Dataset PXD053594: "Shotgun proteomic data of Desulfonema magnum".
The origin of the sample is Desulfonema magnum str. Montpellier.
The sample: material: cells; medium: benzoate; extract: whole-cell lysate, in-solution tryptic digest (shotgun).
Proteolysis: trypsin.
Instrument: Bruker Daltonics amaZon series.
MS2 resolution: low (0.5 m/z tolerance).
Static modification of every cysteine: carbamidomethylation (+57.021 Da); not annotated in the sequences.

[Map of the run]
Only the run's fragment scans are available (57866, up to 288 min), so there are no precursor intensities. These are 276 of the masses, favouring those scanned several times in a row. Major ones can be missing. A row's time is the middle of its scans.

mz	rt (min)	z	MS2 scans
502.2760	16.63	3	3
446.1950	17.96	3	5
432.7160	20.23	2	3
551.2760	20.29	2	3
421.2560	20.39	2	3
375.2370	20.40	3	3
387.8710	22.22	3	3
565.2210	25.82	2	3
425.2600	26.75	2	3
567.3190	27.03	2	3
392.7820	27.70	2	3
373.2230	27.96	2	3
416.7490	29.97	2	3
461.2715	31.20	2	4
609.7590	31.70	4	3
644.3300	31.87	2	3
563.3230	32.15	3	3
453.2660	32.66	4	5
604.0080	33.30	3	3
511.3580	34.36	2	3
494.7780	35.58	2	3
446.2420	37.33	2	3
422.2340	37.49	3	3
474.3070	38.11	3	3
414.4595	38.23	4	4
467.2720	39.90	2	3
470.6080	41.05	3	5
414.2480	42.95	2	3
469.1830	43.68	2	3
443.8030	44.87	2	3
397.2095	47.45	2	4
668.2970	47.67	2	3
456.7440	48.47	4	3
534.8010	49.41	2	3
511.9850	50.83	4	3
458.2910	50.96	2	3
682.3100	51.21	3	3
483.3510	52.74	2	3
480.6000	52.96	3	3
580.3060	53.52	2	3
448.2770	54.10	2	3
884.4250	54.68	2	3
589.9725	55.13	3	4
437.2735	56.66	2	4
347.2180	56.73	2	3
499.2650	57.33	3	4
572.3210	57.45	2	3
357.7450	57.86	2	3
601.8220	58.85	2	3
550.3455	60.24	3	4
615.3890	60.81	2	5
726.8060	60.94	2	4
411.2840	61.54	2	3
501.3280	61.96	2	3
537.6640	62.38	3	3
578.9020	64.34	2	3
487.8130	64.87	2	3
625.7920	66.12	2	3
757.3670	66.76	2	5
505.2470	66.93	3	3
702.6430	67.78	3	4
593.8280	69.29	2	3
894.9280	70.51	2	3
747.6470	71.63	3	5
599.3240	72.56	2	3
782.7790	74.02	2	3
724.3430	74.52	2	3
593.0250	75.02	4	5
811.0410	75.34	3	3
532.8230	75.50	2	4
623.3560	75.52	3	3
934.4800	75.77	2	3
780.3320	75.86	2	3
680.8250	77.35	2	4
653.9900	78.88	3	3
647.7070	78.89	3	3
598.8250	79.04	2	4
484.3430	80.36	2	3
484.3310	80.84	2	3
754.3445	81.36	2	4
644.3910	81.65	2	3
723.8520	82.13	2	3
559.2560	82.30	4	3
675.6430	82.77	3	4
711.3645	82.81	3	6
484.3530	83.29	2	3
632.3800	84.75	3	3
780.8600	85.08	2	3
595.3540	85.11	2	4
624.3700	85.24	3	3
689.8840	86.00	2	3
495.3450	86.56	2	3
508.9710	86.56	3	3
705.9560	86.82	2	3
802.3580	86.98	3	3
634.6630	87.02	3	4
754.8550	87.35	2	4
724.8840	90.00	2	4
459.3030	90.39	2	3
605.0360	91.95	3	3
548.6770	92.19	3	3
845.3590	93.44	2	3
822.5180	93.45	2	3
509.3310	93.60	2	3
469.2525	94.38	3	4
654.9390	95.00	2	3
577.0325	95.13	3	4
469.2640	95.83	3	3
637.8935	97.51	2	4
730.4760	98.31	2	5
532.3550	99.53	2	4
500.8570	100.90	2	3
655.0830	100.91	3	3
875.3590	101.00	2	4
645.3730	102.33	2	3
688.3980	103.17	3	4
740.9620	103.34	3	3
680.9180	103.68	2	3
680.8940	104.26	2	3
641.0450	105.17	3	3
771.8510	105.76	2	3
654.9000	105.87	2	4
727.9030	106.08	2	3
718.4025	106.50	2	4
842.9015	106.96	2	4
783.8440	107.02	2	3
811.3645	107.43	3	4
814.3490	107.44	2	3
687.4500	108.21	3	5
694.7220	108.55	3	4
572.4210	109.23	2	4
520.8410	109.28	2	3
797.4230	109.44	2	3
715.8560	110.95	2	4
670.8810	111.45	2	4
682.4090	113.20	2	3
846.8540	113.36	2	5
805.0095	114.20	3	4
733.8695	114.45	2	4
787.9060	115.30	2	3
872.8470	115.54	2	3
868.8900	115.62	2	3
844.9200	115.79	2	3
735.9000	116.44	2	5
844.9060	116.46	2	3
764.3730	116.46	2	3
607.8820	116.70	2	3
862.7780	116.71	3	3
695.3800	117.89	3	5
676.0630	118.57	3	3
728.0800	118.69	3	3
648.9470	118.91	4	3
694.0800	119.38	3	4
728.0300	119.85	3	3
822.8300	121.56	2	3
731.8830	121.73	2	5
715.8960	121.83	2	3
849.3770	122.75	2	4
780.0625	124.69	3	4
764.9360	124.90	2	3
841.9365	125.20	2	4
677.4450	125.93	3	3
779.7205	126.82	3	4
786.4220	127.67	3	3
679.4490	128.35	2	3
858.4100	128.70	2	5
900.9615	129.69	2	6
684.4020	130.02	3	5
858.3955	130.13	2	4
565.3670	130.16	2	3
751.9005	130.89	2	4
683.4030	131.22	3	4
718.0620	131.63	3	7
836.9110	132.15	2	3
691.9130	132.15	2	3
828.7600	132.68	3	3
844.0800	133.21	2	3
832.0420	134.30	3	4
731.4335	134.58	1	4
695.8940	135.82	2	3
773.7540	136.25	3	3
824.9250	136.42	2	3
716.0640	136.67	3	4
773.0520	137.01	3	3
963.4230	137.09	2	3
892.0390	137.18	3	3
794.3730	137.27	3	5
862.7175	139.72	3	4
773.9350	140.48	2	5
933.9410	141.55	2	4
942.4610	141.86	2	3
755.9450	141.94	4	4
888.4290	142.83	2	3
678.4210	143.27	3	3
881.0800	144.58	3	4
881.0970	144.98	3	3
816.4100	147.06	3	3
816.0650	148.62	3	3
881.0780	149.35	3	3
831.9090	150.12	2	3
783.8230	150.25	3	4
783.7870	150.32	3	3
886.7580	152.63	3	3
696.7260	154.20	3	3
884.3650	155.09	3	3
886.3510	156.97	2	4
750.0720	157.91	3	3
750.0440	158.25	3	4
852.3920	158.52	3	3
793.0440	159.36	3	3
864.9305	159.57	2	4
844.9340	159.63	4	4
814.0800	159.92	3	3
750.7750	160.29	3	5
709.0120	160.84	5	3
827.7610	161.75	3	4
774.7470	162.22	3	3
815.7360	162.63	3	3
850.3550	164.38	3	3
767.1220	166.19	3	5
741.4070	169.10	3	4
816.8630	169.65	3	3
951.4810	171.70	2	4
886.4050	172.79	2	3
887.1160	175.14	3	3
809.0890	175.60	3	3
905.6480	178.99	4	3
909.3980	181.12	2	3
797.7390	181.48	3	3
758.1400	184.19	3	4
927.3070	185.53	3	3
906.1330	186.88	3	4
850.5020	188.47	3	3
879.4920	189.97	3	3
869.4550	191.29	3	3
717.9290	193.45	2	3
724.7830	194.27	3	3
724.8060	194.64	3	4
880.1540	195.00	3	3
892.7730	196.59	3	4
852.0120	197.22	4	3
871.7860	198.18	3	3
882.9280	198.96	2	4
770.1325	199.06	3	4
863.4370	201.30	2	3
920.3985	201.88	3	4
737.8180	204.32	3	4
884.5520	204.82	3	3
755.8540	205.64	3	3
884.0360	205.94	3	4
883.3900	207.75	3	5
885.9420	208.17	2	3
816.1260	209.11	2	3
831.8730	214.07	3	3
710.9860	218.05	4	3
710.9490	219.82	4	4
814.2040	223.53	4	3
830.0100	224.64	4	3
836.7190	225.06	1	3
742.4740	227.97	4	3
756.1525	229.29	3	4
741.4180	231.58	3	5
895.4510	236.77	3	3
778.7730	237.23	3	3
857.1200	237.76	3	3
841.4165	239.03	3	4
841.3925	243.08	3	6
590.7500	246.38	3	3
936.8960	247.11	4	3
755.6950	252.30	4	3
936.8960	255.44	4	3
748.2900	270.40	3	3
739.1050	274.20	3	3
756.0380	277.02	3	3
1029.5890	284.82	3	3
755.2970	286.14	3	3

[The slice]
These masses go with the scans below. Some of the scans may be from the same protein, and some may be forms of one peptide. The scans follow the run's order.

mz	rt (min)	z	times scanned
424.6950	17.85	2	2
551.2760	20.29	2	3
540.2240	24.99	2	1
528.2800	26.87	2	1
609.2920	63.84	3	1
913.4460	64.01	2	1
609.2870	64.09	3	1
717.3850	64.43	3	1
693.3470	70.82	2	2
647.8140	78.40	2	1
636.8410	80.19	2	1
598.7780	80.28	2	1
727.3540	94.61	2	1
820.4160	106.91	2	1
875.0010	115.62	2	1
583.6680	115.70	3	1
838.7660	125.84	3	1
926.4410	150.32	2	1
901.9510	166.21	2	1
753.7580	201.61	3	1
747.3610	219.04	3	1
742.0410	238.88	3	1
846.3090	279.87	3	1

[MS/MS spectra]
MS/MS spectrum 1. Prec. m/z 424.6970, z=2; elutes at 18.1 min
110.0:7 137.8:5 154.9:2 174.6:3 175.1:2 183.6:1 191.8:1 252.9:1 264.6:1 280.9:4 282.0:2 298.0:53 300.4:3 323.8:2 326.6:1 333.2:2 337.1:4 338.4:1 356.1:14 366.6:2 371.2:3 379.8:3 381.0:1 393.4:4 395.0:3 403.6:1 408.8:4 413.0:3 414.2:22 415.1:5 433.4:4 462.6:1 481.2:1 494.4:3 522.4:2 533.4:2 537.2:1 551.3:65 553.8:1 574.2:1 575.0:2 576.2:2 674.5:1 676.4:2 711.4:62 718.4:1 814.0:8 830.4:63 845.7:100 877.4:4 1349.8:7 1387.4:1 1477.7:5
Putative peptide: HCGGYVR (prob. 99%)
Fragment ions: 175.1 (y1); 494.4 (y4); 551.3 (y5); 711.4 (y6); 356.1 (y6(2+)); 298.0 (b2); 337.1 (b3-H2O)

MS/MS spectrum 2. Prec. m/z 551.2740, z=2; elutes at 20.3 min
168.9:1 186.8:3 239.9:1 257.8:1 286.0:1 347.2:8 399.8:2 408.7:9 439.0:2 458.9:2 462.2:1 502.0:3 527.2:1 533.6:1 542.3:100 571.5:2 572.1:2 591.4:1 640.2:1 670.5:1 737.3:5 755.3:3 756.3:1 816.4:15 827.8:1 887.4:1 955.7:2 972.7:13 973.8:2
Putative peptide: EGVPKEDAEK (prob. 99%)
Fragment ions: 347.2 (y3); 816.4 (y7); 408.7 (y7(2+)); 972.7 (y9); 186.8 (b2); 755.3 (b7); 737.3 (b7-H2O); 542.3 (precursor-H2O(2+)); 756.3 (b7 M+1); 973.8 (y9 M+1)

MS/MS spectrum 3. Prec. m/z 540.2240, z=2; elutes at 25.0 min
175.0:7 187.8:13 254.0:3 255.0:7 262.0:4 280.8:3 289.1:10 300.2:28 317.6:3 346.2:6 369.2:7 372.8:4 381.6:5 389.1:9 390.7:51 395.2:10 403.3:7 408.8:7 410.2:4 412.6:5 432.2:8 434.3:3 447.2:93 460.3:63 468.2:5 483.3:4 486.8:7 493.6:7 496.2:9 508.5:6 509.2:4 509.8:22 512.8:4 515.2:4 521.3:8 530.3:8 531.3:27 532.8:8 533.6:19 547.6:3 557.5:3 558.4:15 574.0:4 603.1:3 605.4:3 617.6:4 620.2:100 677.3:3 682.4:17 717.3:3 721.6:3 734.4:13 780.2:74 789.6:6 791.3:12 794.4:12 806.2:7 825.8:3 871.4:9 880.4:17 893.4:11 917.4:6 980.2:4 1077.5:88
Putative peptide: DALCCGGGGGR (prob. 99%)
Fragment ions: 175.0 (y1); 289.1 (y3); 346.2 (y4); 403.3 (y5); 460.3 (y6); 780.2 (y8); 390.7 (y8(2+)); 893.4 (y9); 447.2 (y9(2+)); 300.2 (b3); 677.3 (b6); 734.4 (b7); 791.3 (b8); 432.2 (a4); 620.2 (y7 or b5); 531.3 (precursor-H2O(2+))

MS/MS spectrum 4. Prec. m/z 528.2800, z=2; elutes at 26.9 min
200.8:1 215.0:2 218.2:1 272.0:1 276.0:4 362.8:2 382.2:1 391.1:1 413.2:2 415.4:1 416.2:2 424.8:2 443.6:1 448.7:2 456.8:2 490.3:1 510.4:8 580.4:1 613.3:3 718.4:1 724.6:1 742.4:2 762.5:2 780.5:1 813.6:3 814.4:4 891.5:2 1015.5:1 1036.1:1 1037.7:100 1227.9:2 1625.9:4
Putative peptide: EIAESLHEK (prob. 90%)
Fragment ions: 276.0 (y2); 413.2 (y3); 613.3 (y5); 813.6 (y7); 780.5 (b7); 215.0 (a2)

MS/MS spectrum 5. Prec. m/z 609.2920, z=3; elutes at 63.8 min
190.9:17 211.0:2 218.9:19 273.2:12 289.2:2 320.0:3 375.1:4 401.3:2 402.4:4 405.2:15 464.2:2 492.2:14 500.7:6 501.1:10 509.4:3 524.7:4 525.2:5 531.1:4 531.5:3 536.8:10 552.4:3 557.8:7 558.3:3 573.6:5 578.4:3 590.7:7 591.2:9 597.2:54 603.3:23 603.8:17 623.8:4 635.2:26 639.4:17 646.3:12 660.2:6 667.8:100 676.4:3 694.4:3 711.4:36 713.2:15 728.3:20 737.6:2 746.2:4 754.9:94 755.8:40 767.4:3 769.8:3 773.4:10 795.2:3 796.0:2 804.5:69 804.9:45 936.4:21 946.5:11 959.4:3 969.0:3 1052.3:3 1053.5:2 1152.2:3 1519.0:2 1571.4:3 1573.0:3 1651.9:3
Putative peptide: AFVSSGYNPEKPMENR (prob. 99%)
Fragment ions: 289.2 (y2); 646.3 (y5); 501.1 (y8(2+)); 557.8 (y9(2+)); 667.8 (y11(2+)); 711.4 (y12(2+)); 754.9 (y13(2+)); 804.5 (y14(2+)); 536.8 (y14(3+)); 218.9 (b2); 405.2 (b4); 492.2 (b5); 1052.3 (b10); 591.2 (b11(2+)); 694.4 (b7-H2O); 190.9 (a2); 464.2 (a5); 639.4 (y10(2+) or b12(2+)); 603.3 (precursor-H2O(3+))

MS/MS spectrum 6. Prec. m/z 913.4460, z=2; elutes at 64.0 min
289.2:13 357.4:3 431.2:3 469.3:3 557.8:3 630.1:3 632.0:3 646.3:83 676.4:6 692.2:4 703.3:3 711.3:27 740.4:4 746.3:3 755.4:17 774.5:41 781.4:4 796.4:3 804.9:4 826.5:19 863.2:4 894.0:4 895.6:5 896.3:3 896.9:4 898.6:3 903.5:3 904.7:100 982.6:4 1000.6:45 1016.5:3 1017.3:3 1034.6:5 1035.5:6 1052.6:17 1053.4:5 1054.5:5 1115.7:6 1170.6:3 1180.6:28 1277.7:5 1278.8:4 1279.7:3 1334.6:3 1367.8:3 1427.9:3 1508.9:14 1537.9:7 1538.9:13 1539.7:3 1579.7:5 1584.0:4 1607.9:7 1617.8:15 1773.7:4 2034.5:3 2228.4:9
Same neutral mass as scan 5, at another charge and at about the same time. The peaks in common include that scan's b10, y2, y5, y9(2+) and y12(2+).
Putative peptide: AFVSSGYNPEKPMENR (prob. 99%)
Fragment ions: 289.2 (y2); 646.3 (y5); 774.5 (y6); 903.5 (y7); 1000.6 (y8); 557.8 (y9(2+)); 1334.6 (y11); 711.3 (y12(2+)); 1508.9 (y13); 1607.9 (y14); 826.5 (b8); 1052.6 (b10); 1180.6 (b11); 1537.9 (b14); 982.6 (y8-H2O); 1034.6 (b10-H2O); 1035.5 (b10-NH3); 895.6 (a9); 904.7 (precursor-H2O(2+))

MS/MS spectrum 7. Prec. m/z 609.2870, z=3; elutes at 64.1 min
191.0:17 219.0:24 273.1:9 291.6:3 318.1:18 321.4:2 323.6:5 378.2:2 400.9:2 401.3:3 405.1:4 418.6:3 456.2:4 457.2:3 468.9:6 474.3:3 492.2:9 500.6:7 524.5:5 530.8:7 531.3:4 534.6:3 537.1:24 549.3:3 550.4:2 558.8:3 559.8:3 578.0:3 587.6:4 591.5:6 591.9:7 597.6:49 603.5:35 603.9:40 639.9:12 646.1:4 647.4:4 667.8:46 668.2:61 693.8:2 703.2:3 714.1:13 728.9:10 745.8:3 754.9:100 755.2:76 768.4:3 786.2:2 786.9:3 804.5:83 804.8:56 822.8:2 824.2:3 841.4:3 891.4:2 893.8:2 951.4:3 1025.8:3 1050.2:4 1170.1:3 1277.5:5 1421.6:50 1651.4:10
The same precursor as scan 5 and at about the same time. Recurring here: that scan's b2, b4, b5, y5, y8(2+), y11(2+), y13(2+) and y14(2+).
Putative peptide: AFVSSGYNPEKPMENR (prob. 99%)
Fragment ions: 646.1 (y5); 323.6 (y5(2+)); 500.6 (y8(2+)); 668.2 (y11(2+)); 1421.6 (y12); 754.9 (y13(2+)); 804.5 (y14(2+)); 219.0 (b2); 318.1 (b3); 405.1 (b4); 492.2 (b5); 1651.4 (b15); 745.8 (y13-H2O(2+)); 191.0 (a2); 603.5 (precursor-H2O(3+))

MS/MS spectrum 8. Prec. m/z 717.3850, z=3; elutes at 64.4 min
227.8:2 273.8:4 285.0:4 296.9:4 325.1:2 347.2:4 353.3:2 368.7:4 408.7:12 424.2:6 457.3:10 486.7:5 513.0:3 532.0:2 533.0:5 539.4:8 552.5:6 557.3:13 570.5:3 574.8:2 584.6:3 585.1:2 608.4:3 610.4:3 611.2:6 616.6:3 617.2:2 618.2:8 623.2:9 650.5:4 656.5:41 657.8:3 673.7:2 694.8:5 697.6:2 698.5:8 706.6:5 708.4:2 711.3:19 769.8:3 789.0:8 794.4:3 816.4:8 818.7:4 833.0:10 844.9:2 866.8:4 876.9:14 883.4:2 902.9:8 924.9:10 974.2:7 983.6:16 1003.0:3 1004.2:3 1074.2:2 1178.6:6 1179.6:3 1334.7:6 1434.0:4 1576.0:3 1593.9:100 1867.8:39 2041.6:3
Compared with scan 2, the neutral mass is about 1048.60 Da heavier. Shared peaks include scan 2's y3, y7 and y7(2+).
Putative peptide: ALVDSAPAPVKEGVPKEDAEK (prob. 99%)
Fragment ions: 347.2 (y3); 816.4 (y7); 408.7 (y7(2+)); 486.7 (y9(2+)); 1593.9 (y15); 833.0 (y16(2+)); 876.9 (y17(2+)); 623.2 (y18(3+)); 983.6 (y19(2+)); 557.3 (b6); 1178.6 (b12); 618.2 (b13(2+)); 1334.7 (b14); 902.9 (b18(2+)); 1003.0 (b20(2+)); 924.9 (y18-H2O(2+)); 794.4 (a9); 656.5 (y19(3+) or y12-NH3(2+)); 711.3 (precursor-H2O(3+)); 1179.6 (b12 M+1)

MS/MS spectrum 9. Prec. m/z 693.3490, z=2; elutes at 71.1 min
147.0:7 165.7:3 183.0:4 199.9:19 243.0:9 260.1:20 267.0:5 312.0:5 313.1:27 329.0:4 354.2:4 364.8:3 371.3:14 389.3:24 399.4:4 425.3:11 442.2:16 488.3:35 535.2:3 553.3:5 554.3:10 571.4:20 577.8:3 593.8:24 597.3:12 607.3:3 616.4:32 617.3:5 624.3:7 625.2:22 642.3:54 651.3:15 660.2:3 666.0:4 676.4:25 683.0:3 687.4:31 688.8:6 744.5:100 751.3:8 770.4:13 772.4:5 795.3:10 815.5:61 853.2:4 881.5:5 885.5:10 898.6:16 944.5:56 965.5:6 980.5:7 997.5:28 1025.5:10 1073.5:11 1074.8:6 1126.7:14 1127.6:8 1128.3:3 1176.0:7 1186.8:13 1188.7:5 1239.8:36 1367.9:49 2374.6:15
Putative peptide: AQLEEAGAQVELK (prob. 99%)
Fragment ions: 147.0 (y1); 260.1 (y2); 389.3 (y3); 488.3 (y4); 616.4 (y5); 687.4 (y6); 744.5 (y7); 815.5 (y8); 944.5 (y9); 1073.5 (y10); 1186.8 (y11); 593.8 (y11(2+)); 199.9 (b2); 313.1 (b3); 442.2 (b4); 571.4 (b5); 642.3 (b6); 770.4 (b8); 898.6 (b9); 997.5 (b10); 1126.7 (b11); 1239.8 (b12); 243.0 (y2-NH3); 371.3 (y3-H2O); 399.4 (y8-H2O(2+)); 183.0 (b2-NH3); 425.3 (b4-NH3); 553.3 (b5-H2O); 554.3 (b5-NH3); 624.3 (b6-H2O); 625.2 (b6-NH3); 881.5 (b9-NH3); 980.5 (b10-NH3); 617.3 (y5 M+1); 1127.6 (b11 M+1)

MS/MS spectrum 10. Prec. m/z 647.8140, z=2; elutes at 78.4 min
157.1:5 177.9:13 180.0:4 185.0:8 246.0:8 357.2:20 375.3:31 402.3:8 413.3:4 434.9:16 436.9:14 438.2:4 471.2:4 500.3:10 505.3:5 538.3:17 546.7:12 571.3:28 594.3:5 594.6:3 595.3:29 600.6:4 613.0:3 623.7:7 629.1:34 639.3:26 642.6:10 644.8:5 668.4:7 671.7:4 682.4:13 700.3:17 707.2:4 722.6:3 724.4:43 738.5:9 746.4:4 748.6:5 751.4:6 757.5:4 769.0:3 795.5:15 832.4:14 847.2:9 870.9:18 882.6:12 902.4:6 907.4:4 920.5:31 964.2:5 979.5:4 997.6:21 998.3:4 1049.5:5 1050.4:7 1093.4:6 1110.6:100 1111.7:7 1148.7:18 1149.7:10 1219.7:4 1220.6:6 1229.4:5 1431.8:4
Putative peptide: AIIDSAEGYEVK (prob. 99%)
Fragment ions: 375.3 (y3); 538.3 (y4); 595.3 (y5); 724.4 (y6); 795.5 (y7); 882.6 (y8); 997.6 (y9); 1110.6 (y10); 185.0 (b2); 413.3 (b4); 500.3 (b5); 571.3 (b6); 700.3 (b7); 757.5 (b8); 920.5 (b9); 1049.5 (b10); 1148.7 (b11); 357.2 (y3-H2O); 707.2 (y6-NH3); 979.5 (y9-H2O); 1093.4 (y10-NH3); 682.4 (b7-H2O); 902.4 (b9-H2O); 157.1 (a2); 1111.7 (y10 M+1); 1149.7 (b11 M+1)

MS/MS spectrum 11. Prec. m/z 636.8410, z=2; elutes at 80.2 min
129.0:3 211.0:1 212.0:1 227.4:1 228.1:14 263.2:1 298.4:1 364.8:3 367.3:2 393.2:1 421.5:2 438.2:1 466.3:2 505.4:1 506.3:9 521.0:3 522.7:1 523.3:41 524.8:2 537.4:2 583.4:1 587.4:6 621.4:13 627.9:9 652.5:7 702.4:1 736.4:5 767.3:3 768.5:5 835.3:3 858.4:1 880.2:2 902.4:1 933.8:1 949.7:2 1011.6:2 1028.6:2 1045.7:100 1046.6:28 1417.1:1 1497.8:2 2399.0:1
Putative peptide: VKPLVDDLMSR (prob. 99%)
Fragment ions: 393.2 (y3); 506.3 (y4); 621.4 (y5); 736.4 (y6); 835.3 (y7); 1045.7 (y9); 523.3 (y9(2+)); 587.4 (y10(2+)); 228.1 (b2); 537.4 (b5); 652.5 (b6); 767.3 (b7); 1011.6 (b9); 627.9 (precursor-H2O(2+)); 1046.6 (y9 M+1)

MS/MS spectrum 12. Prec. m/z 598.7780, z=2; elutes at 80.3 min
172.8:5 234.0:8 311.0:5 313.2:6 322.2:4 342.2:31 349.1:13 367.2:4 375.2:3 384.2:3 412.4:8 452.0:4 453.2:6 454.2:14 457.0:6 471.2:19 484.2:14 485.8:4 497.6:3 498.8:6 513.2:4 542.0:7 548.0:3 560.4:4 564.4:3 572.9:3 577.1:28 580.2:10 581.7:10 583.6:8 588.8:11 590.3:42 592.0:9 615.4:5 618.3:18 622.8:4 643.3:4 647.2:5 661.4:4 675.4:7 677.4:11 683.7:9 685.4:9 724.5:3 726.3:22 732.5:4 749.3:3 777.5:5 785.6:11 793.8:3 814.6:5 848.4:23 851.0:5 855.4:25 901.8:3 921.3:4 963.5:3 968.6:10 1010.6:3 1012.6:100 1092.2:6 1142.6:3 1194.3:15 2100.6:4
Putative peptide: NNIEFMVDSK (prob. 99%)
Fragment ions: 234.0 (y2); 349.1 (y3); 726.3 (y6); 855.4 (y7); 968.6 (y8); 542.0 (y9(2+)); 342.2 (b3); 471.2 (b4); 618.3 (b5); 749.3 (b6); 848.4 (b7); 963.5 (b8); 453.2 (b4-H2O); 454.2 (b4-NH3)

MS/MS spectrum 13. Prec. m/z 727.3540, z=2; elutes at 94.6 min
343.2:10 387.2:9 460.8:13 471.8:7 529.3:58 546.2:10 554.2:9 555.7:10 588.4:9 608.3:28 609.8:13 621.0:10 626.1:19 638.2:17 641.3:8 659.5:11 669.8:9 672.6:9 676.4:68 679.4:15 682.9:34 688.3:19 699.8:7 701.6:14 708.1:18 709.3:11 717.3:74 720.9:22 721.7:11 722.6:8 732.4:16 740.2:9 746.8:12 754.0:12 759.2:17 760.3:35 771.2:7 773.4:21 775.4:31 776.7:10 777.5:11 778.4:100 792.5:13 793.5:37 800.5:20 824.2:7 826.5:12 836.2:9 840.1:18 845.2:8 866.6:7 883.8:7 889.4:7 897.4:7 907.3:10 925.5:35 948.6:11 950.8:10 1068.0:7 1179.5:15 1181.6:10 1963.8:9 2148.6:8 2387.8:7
Putative peptide: VASEYEVFPASVR (prob. 90%)
Fragment ions: 529.3 (y5); 676.4 (y6); 775.4 (y7); 387.2 (b4); 679.4 (b6); 778.4 (b7); 925.5 (b8); 343.2 (y3-H2O); 760.3 (b7-H2O); 897.4 (a8)

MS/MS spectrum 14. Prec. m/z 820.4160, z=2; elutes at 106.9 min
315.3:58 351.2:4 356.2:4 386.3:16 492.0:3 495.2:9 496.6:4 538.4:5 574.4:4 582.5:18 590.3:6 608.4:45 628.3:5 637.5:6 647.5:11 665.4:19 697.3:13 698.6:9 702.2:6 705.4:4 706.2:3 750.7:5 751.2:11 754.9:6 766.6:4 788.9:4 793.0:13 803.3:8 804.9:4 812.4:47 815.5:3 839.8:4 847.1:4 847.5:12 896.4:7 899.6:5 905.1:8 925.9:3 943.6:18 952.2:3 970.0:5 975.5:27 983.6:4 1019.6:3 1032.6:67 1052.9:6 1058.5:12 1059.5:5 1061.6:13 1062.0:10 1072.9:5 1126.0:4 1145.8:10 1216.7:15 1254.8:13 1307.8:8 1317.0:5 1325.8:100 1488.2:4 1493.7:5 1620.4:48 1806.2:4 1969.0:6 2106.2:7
Putative peptide: GPVAVALGYDDPVAPAK (prob. 99%)
Fragment ions: 315.3 (y3); 386.3 (y4); 582.5 (y6); 697.3 (y7); 812.4 (y8); 975.5 (y9); 1032.6 (y10); 1145.8 (y11); 1216.7 (y12); 495.2 (b6); 608.4 (b7); 665.4 (b8); 943.6 (b10); 1058.5 (b11); 1254.8 (b13); 1325.8 (b14); 1493.7 (b16); 590.3 (b7-H2O); 647.5 (b8-H2O); 1307.8 (b14-H2O); 637.5 (a8); 1059.5 (b11 M+1)

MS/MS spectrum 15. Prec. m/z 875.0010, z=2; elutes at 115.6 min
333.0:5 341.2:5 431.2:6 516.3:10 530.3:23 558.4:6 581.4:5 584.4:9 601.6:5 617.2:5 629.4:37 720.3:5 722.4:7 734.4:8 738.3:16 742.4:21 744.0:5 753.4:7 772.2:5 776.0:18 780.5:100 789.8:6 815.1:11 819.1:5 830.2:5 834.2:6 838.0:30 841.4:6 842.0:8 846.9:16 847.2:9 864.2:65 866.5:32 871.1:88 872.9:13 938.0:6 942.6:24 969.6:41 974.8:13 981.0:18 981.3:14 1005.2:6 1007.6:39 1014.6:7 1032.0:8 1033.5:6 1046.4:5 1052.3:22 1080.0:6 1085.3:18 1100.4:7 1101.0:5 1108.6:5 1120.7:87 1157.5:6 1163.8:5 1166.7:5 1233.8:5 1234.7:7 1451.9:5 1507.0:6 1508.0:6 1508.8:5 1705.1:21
Putative peptide: VVVAFIPNEPPRWPK (prob. 99%)
Fragment ions: 780.5 (y6); 1120.7 (y9); 1233.8 (y10); 1451.9 (y12); 776.0 (y13(2+)); 516.3 (b5); 629.4 (b6); 969.6 (b9); 1163.8 (b11); 341.2 (a4); 601.6 (a6)

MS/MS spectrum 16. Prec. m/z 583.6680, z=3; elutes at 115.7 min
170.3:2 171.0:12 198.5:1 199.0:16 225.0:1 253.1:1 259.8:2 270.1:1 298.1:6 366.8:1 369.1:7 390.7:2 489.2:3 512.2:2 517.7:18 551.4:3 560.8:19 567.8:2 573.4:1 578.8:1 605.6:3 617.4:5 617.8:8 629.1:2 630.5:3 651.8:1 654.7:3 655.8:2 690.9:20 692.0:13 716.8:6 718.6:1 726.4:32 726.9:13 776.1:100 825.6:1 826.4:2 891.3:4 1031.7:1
Putative peptide: VVVAFIPNEPPRWPK (prob. 99%)
Fragment ions: 512.2 (y8(2+)); 560.8 (y9(2+)); 617.4 (y10(2+)); 690.9 (y11(2+)); 726.9 (y12(2+)); 776.1 (y13(2+)); 517.7 (y13(3+)); 199.0 (b2); 298.1 (b3); 369.1 (b4); 891.3 (y7-H2O); 171.0 (a2)

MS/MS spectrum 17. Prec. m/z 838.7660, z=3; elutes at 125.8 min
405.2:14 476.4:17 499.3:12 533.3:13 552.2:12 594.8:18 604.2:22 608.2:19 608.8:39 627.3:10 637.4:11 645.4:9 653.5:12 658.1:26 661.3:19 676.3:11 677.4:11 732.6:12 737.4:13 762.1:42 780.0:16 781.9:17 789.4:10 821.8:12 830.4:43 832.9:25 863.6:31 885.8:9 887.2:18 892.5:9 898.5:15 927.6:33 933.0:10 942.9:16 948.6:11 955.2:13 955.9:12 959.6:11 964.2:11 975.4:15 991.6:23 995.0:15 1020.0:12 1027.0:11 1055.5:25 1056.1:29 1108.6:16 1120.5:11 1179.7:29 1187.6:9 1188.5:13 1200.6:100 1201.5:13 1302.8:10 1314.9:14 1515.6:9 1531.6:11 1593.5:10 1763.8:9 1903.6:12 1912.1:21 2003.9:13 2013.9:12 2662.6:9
Putative peptide: FGVSAAAPAAVMAAVPAGDAGAGQAEEK (prob. 90%)
Fragment ions: 405.2 (y3); 476.4 (y4); 661.3 (y6); 789.4 (y8); 975.4 (y10); 552.2 (y12(2+)); 1200.6 (y13); 991.6 (y22(2+)); 1027.0 (y23(2+)); 533.3 (b6); 608.8 (b14(2+)); 1314.9 (b15); 658.1 (b15(2+)); 863.6 (b20(2+)); 927.6 (b22(2+)); 1020.0 (b24(2+)); 1120.5 (b26(2+)); 898.5 (y20-H2O(2+)); 604.2 (y5 or b7); 955.9 (y21(2+) or b23(2+)); 1055.5 (b25(2+) or b12-H2O); 832.9 (precursor-H2O(3+)); 1201.5 (y13 M+1)

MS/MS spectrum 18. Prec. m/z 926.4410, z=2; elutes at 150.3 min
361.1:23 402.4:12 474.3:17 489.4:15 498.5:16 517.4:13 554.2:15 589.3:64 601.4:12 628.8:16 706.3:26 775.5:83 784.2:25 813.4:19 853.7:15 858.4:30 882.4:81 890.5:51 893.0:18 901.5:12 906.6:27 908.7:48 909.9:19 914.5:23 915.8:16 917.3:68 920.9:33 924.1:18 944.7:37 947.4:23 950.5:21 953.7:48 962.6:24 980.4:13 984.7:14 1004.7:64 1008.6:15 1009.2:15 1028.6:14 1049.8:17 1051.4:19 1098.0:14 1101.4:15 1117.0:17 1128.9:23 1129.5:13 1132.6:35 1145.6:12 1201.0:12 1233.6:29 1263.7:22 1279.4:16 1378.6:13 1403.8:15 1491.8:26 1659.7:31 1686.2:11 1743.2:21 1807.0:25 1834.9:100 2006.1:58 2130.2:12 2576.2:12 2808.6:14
Putative peptide: EATFGLTEIDGEDIWR (prob. 99%)
Fragment ions: 474.3 (y3); 589.3 (y4); 775.5 (y6); 890.5 (y7); 1132.6 (y9); 1233.6 (y10); 1403.8 (y12); 962.6 (b9); 1263.7 (b12); 1378.6 (b13); 1491.8 (b14); 601.4 (b6-H2O); 917.3 (precursor-H2O(2+))

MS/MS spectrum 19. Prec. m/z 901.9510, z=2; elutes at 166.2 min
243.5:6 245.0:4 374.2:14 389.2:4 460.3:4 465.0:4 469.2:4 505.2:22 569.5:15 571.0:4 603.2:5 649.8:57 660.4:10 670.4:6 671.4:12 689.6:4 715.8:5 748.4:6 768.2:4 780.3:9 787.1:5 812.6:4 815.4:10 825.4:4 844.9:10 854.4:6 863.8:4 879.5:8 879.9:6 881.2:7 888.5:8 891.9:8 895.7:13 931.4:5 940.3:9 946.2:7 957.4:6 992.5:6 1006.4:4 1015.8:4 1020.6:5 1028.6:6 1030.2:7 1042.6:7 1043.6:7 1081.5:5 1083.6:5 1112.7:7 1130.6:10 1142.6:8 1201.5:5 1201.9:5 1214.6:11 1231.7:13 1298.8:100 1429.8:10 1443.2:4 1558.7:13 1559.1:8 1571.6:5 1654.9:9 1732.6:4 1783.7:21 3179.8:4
Putative peptide: IMEMPPMEAIAEAIEK (prob. 99%)
Fragment ions: 389.2 (y3); 460.3 (y4); 660.4 (y6); 1201.9 (y11); 1298.8 (y12); 649.8 (y12(2+)); 1429.8 (y13); 715.8 (y13(2+)); 1558.7 (y14); 780.3 (y14(2+)); 245.0 (b2); 374.2 (b3); 505.2 (b4); 1214.6 (b11); 812.6 (b7-H2O); 671.4 (a6); 931.4 (a8)

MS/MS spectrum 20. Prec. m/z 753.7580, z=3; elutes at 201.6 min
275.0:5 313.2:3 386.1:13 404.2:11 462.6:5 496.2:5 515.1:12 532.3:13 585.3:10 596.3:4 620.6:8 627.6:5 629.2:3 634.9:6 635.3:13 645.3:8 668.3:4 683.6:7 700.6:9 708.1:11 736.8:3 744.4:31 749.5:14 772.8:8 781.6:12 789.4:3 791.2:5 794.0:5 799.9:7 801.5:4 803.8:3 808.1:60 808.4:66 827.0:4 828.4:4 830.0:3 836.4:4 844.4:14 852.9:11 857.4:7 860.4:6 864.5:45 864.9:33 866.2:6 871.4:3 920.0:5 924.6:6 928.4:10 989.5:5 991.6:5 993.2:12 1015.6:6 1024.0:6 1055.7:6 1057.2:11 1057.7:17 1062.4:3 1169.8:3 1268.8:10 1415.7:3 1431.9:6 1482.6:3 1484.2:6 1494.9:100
Putative peptide: VLAGTLQQLMNVFQALQEQK (prob. 99%)
Fragment ions: 275.0 (y2); 404.2 (y3); 532.3 (y4); 645.3 (y5); 844.4 (y7); 991.6 (y8); 496.2 (y8(2+)); 668.3 (y11(2+)); 852.9 (y14(2+)); 1024.0 (y18(2+)); 924.6 (b9); 1055.7 (b10); 1169.8 (b11); 585.3 (b11(2+)); 1268.8 (b12); 635.3 (b12(2+)); 1415.7 (b13); 772.8 (b14(2+)); 808.4 (b15(2+)); 864.5 (b16(2+)); 928.4 (b17(2+)); 993.2 (b18(2+)); 1057.2 (b19(2+)); 386.1 (y3-H2O); 313.2 (a4)

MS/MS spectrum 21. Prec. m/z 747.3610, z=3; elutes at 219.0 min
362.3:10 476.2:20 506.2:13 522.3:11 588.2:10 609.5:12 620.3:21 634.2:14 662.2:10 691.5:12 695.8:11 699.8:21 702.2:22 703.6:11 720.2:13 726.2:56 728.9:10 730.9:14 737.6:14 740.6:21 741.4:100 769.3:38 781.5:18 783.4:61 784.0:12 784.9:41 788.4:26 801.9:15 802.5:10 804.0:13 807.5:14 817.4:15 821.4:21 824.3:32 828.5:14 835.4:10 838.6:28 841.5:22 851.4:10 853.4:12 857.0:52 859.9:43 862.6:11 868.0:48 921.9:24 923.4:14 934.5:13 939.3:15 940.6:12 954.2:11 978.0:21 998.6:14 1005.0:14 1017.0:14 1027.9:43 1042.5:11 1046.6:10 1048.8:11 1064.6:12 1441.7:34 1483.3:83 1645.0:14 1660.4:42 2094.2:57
Putative peptide: ADVIEFIANM(ox)SVLDLSEMVK (prob. 99%)
Fragment ions: 506.2 (y4); 821.4 (y7); 934.5 (y8); 634.2 (y11(2+)); 691.5 (y12(2+)); 783.4 (y14(2+)); 857.0 (y15(2+)); 921.9 (y16(2+)); 978.0 (y17(2+)); 1027.9 (y18(2+)); 788.4 (b7); 824.3 (b15(2+)); 868.0 (b16(2+)); 2094.2 (b19); 841.5 (b8-H2O); 741.4 (precursor-H2O(3+))

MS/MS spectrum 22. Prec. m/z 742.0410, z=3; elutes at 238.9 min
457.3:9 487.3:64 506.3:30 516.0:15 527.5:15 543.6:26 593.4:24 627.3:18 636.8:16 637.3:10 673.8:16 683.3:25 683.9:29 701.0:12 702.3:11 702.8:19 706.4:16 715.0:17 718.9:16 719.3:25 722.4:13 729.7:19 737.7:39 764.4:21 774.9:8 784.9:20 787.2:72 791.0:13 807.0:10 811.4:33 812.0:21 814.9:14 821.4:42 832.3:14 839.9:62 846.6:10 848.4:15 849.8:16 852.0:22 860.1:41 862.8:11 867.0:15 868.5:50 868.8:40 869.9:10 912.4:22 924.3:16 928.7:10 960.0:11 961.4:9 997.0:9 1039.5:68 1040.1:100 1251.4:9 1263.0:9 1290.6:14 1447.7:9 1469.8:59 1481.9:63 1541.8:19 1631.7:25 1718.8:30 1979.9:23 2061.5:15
Relative to scan 21, the neutral mass is about 15.96 Da lighter. Shared peaks include that scan's y4 and y7. Shifted by that mass, divided by the ion's charge: that scan's b16(2+) to 860.1, y12(2+) to 683.3.
Putative peptide: ADVIEFIANMSVLDLSEMVK (prob. 90%)
Fragment ions: 506.3 (y4); 593.4 (y5); 706.4 (y6); 821.4 (y7); 1251.4 (y11); 683.3 (y12(2+)); 719.3 (y13(2+)); 487.3 (b9(2+)); 1290.6 (b12); 702.8 (b13(2+)); 1631.7 (b15); 1718.8 (b16); 860.1 (b16(2+)); 924.3 (b17(2+)); 1039.5 (b19(2+)); 636.8 (b12-H2O(2+))

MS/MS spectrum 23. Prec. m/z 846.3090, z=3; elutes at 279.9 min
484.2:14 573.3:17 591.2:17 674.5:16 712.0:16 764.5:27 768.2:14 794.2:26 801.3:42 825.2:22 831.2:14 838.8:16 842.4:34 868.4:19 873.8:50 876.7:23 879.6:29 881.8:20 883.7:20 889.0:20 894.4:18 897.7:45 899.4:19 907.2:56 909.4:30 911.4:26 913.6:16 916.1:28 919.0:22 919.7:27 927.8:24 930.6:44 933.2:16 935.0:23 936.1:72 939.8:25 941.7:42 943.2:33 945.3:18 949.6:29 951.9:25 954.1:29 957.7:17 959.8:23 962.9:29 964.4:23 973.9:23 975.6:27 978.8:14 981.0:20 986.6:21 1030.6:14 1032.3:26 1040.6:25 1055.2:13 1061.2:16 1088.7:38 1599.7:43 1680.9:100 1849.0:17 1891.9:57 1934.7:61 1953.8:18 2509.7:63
Putative peptide: unidentified

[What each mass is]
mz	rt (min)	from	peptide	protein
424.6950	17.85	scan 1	HCGGYVR	dsrB
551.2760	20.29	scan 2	EGVPKEDAEK	rplL
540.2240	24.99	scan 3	DALCCGGGGGR	bamD
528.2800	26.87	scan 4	EIAESLHEK	rplJ
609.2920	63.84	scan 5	AFVSSGYNPEKPMENR	dsrB
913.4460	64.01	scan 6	AFVSSGYNPEKPMENR	dsrB
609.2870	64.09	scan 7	AFVSSGYNPEKPMENR	dsrB
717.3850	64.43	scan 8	ALVDSAPAPVKEGVPKEDAEK	rplL
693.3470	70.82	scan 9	AQLEEAGAQVELK	rplL
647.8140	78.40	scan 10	AIIDSAEGYEVK	Bacterial repeat domain-containing protein (A0A975GTL6)
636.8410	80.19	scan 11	VKPLVDDLMSR	dsrB
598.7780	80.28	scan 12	NNIEFMVDSK	dsrB
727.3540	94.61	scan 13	VASEYEVFPASVR	bamD
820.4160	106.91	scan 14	GPVAVALGYDDPVAPAK	rplJ
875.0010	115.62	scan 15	VVVAFIPNEPPRWPK	dsrB
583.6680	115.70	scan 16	VVVAFIPNEPPRWPK	dsrB
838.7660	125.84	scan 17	FGVSAAAPAAVMAAVPAGDAGAGQAEEK	rplL
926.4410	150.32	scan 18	EATFGLTEIDGEDIWR	bamD
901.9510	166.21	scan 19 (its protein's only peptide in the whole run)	IMEMPPMEAIAEAIEK	porC (rests on one peptide)
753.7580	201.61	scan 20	VLAGTLQQLMNVFQALQEQK	rplJ
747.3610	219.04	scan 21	ADVIEFIANM(ox)SVLDLSEMVK	rplL
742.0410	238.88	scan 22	ADVIEFIANMSVLDLSEMVK	rplL
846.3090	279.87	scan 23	unknown	-

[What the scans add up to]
- Scans 1, 5, 6, 7, 11, 12, 15 and 16: 5 peptides of Sulfite reductase, dissimilatory-type, subunit beta (dsrB, A0A975GSN7). These scans cover residues 2-17, 88-94, 99-108, 111-121 and 302-316 of its 382 residues.
- Scans 2, 8, 9, 17, 21 and 22: 5 peptides of Large ribosomal subunit protein bL12 (rplL, A0A975GL12). These scans cover residues 7-26, 32-59, 93-113 and 116-128 of its 128 residues.
- Scans 3, 13 and 18: 3 peptides of Heterodisulfide reductase, subunit B (bamD, A0A975BSJ4). These scans cover residues 55-70, 97-109 and 313-323 of its 387 residues.
- Scans 4, 14 and 20: 3 peptides of Large ribosomal subunit protein uL10 (rplJ, A0A975BHY6). These scans cover residues 8-16, 84-100 and 159-178 of its 180 residues.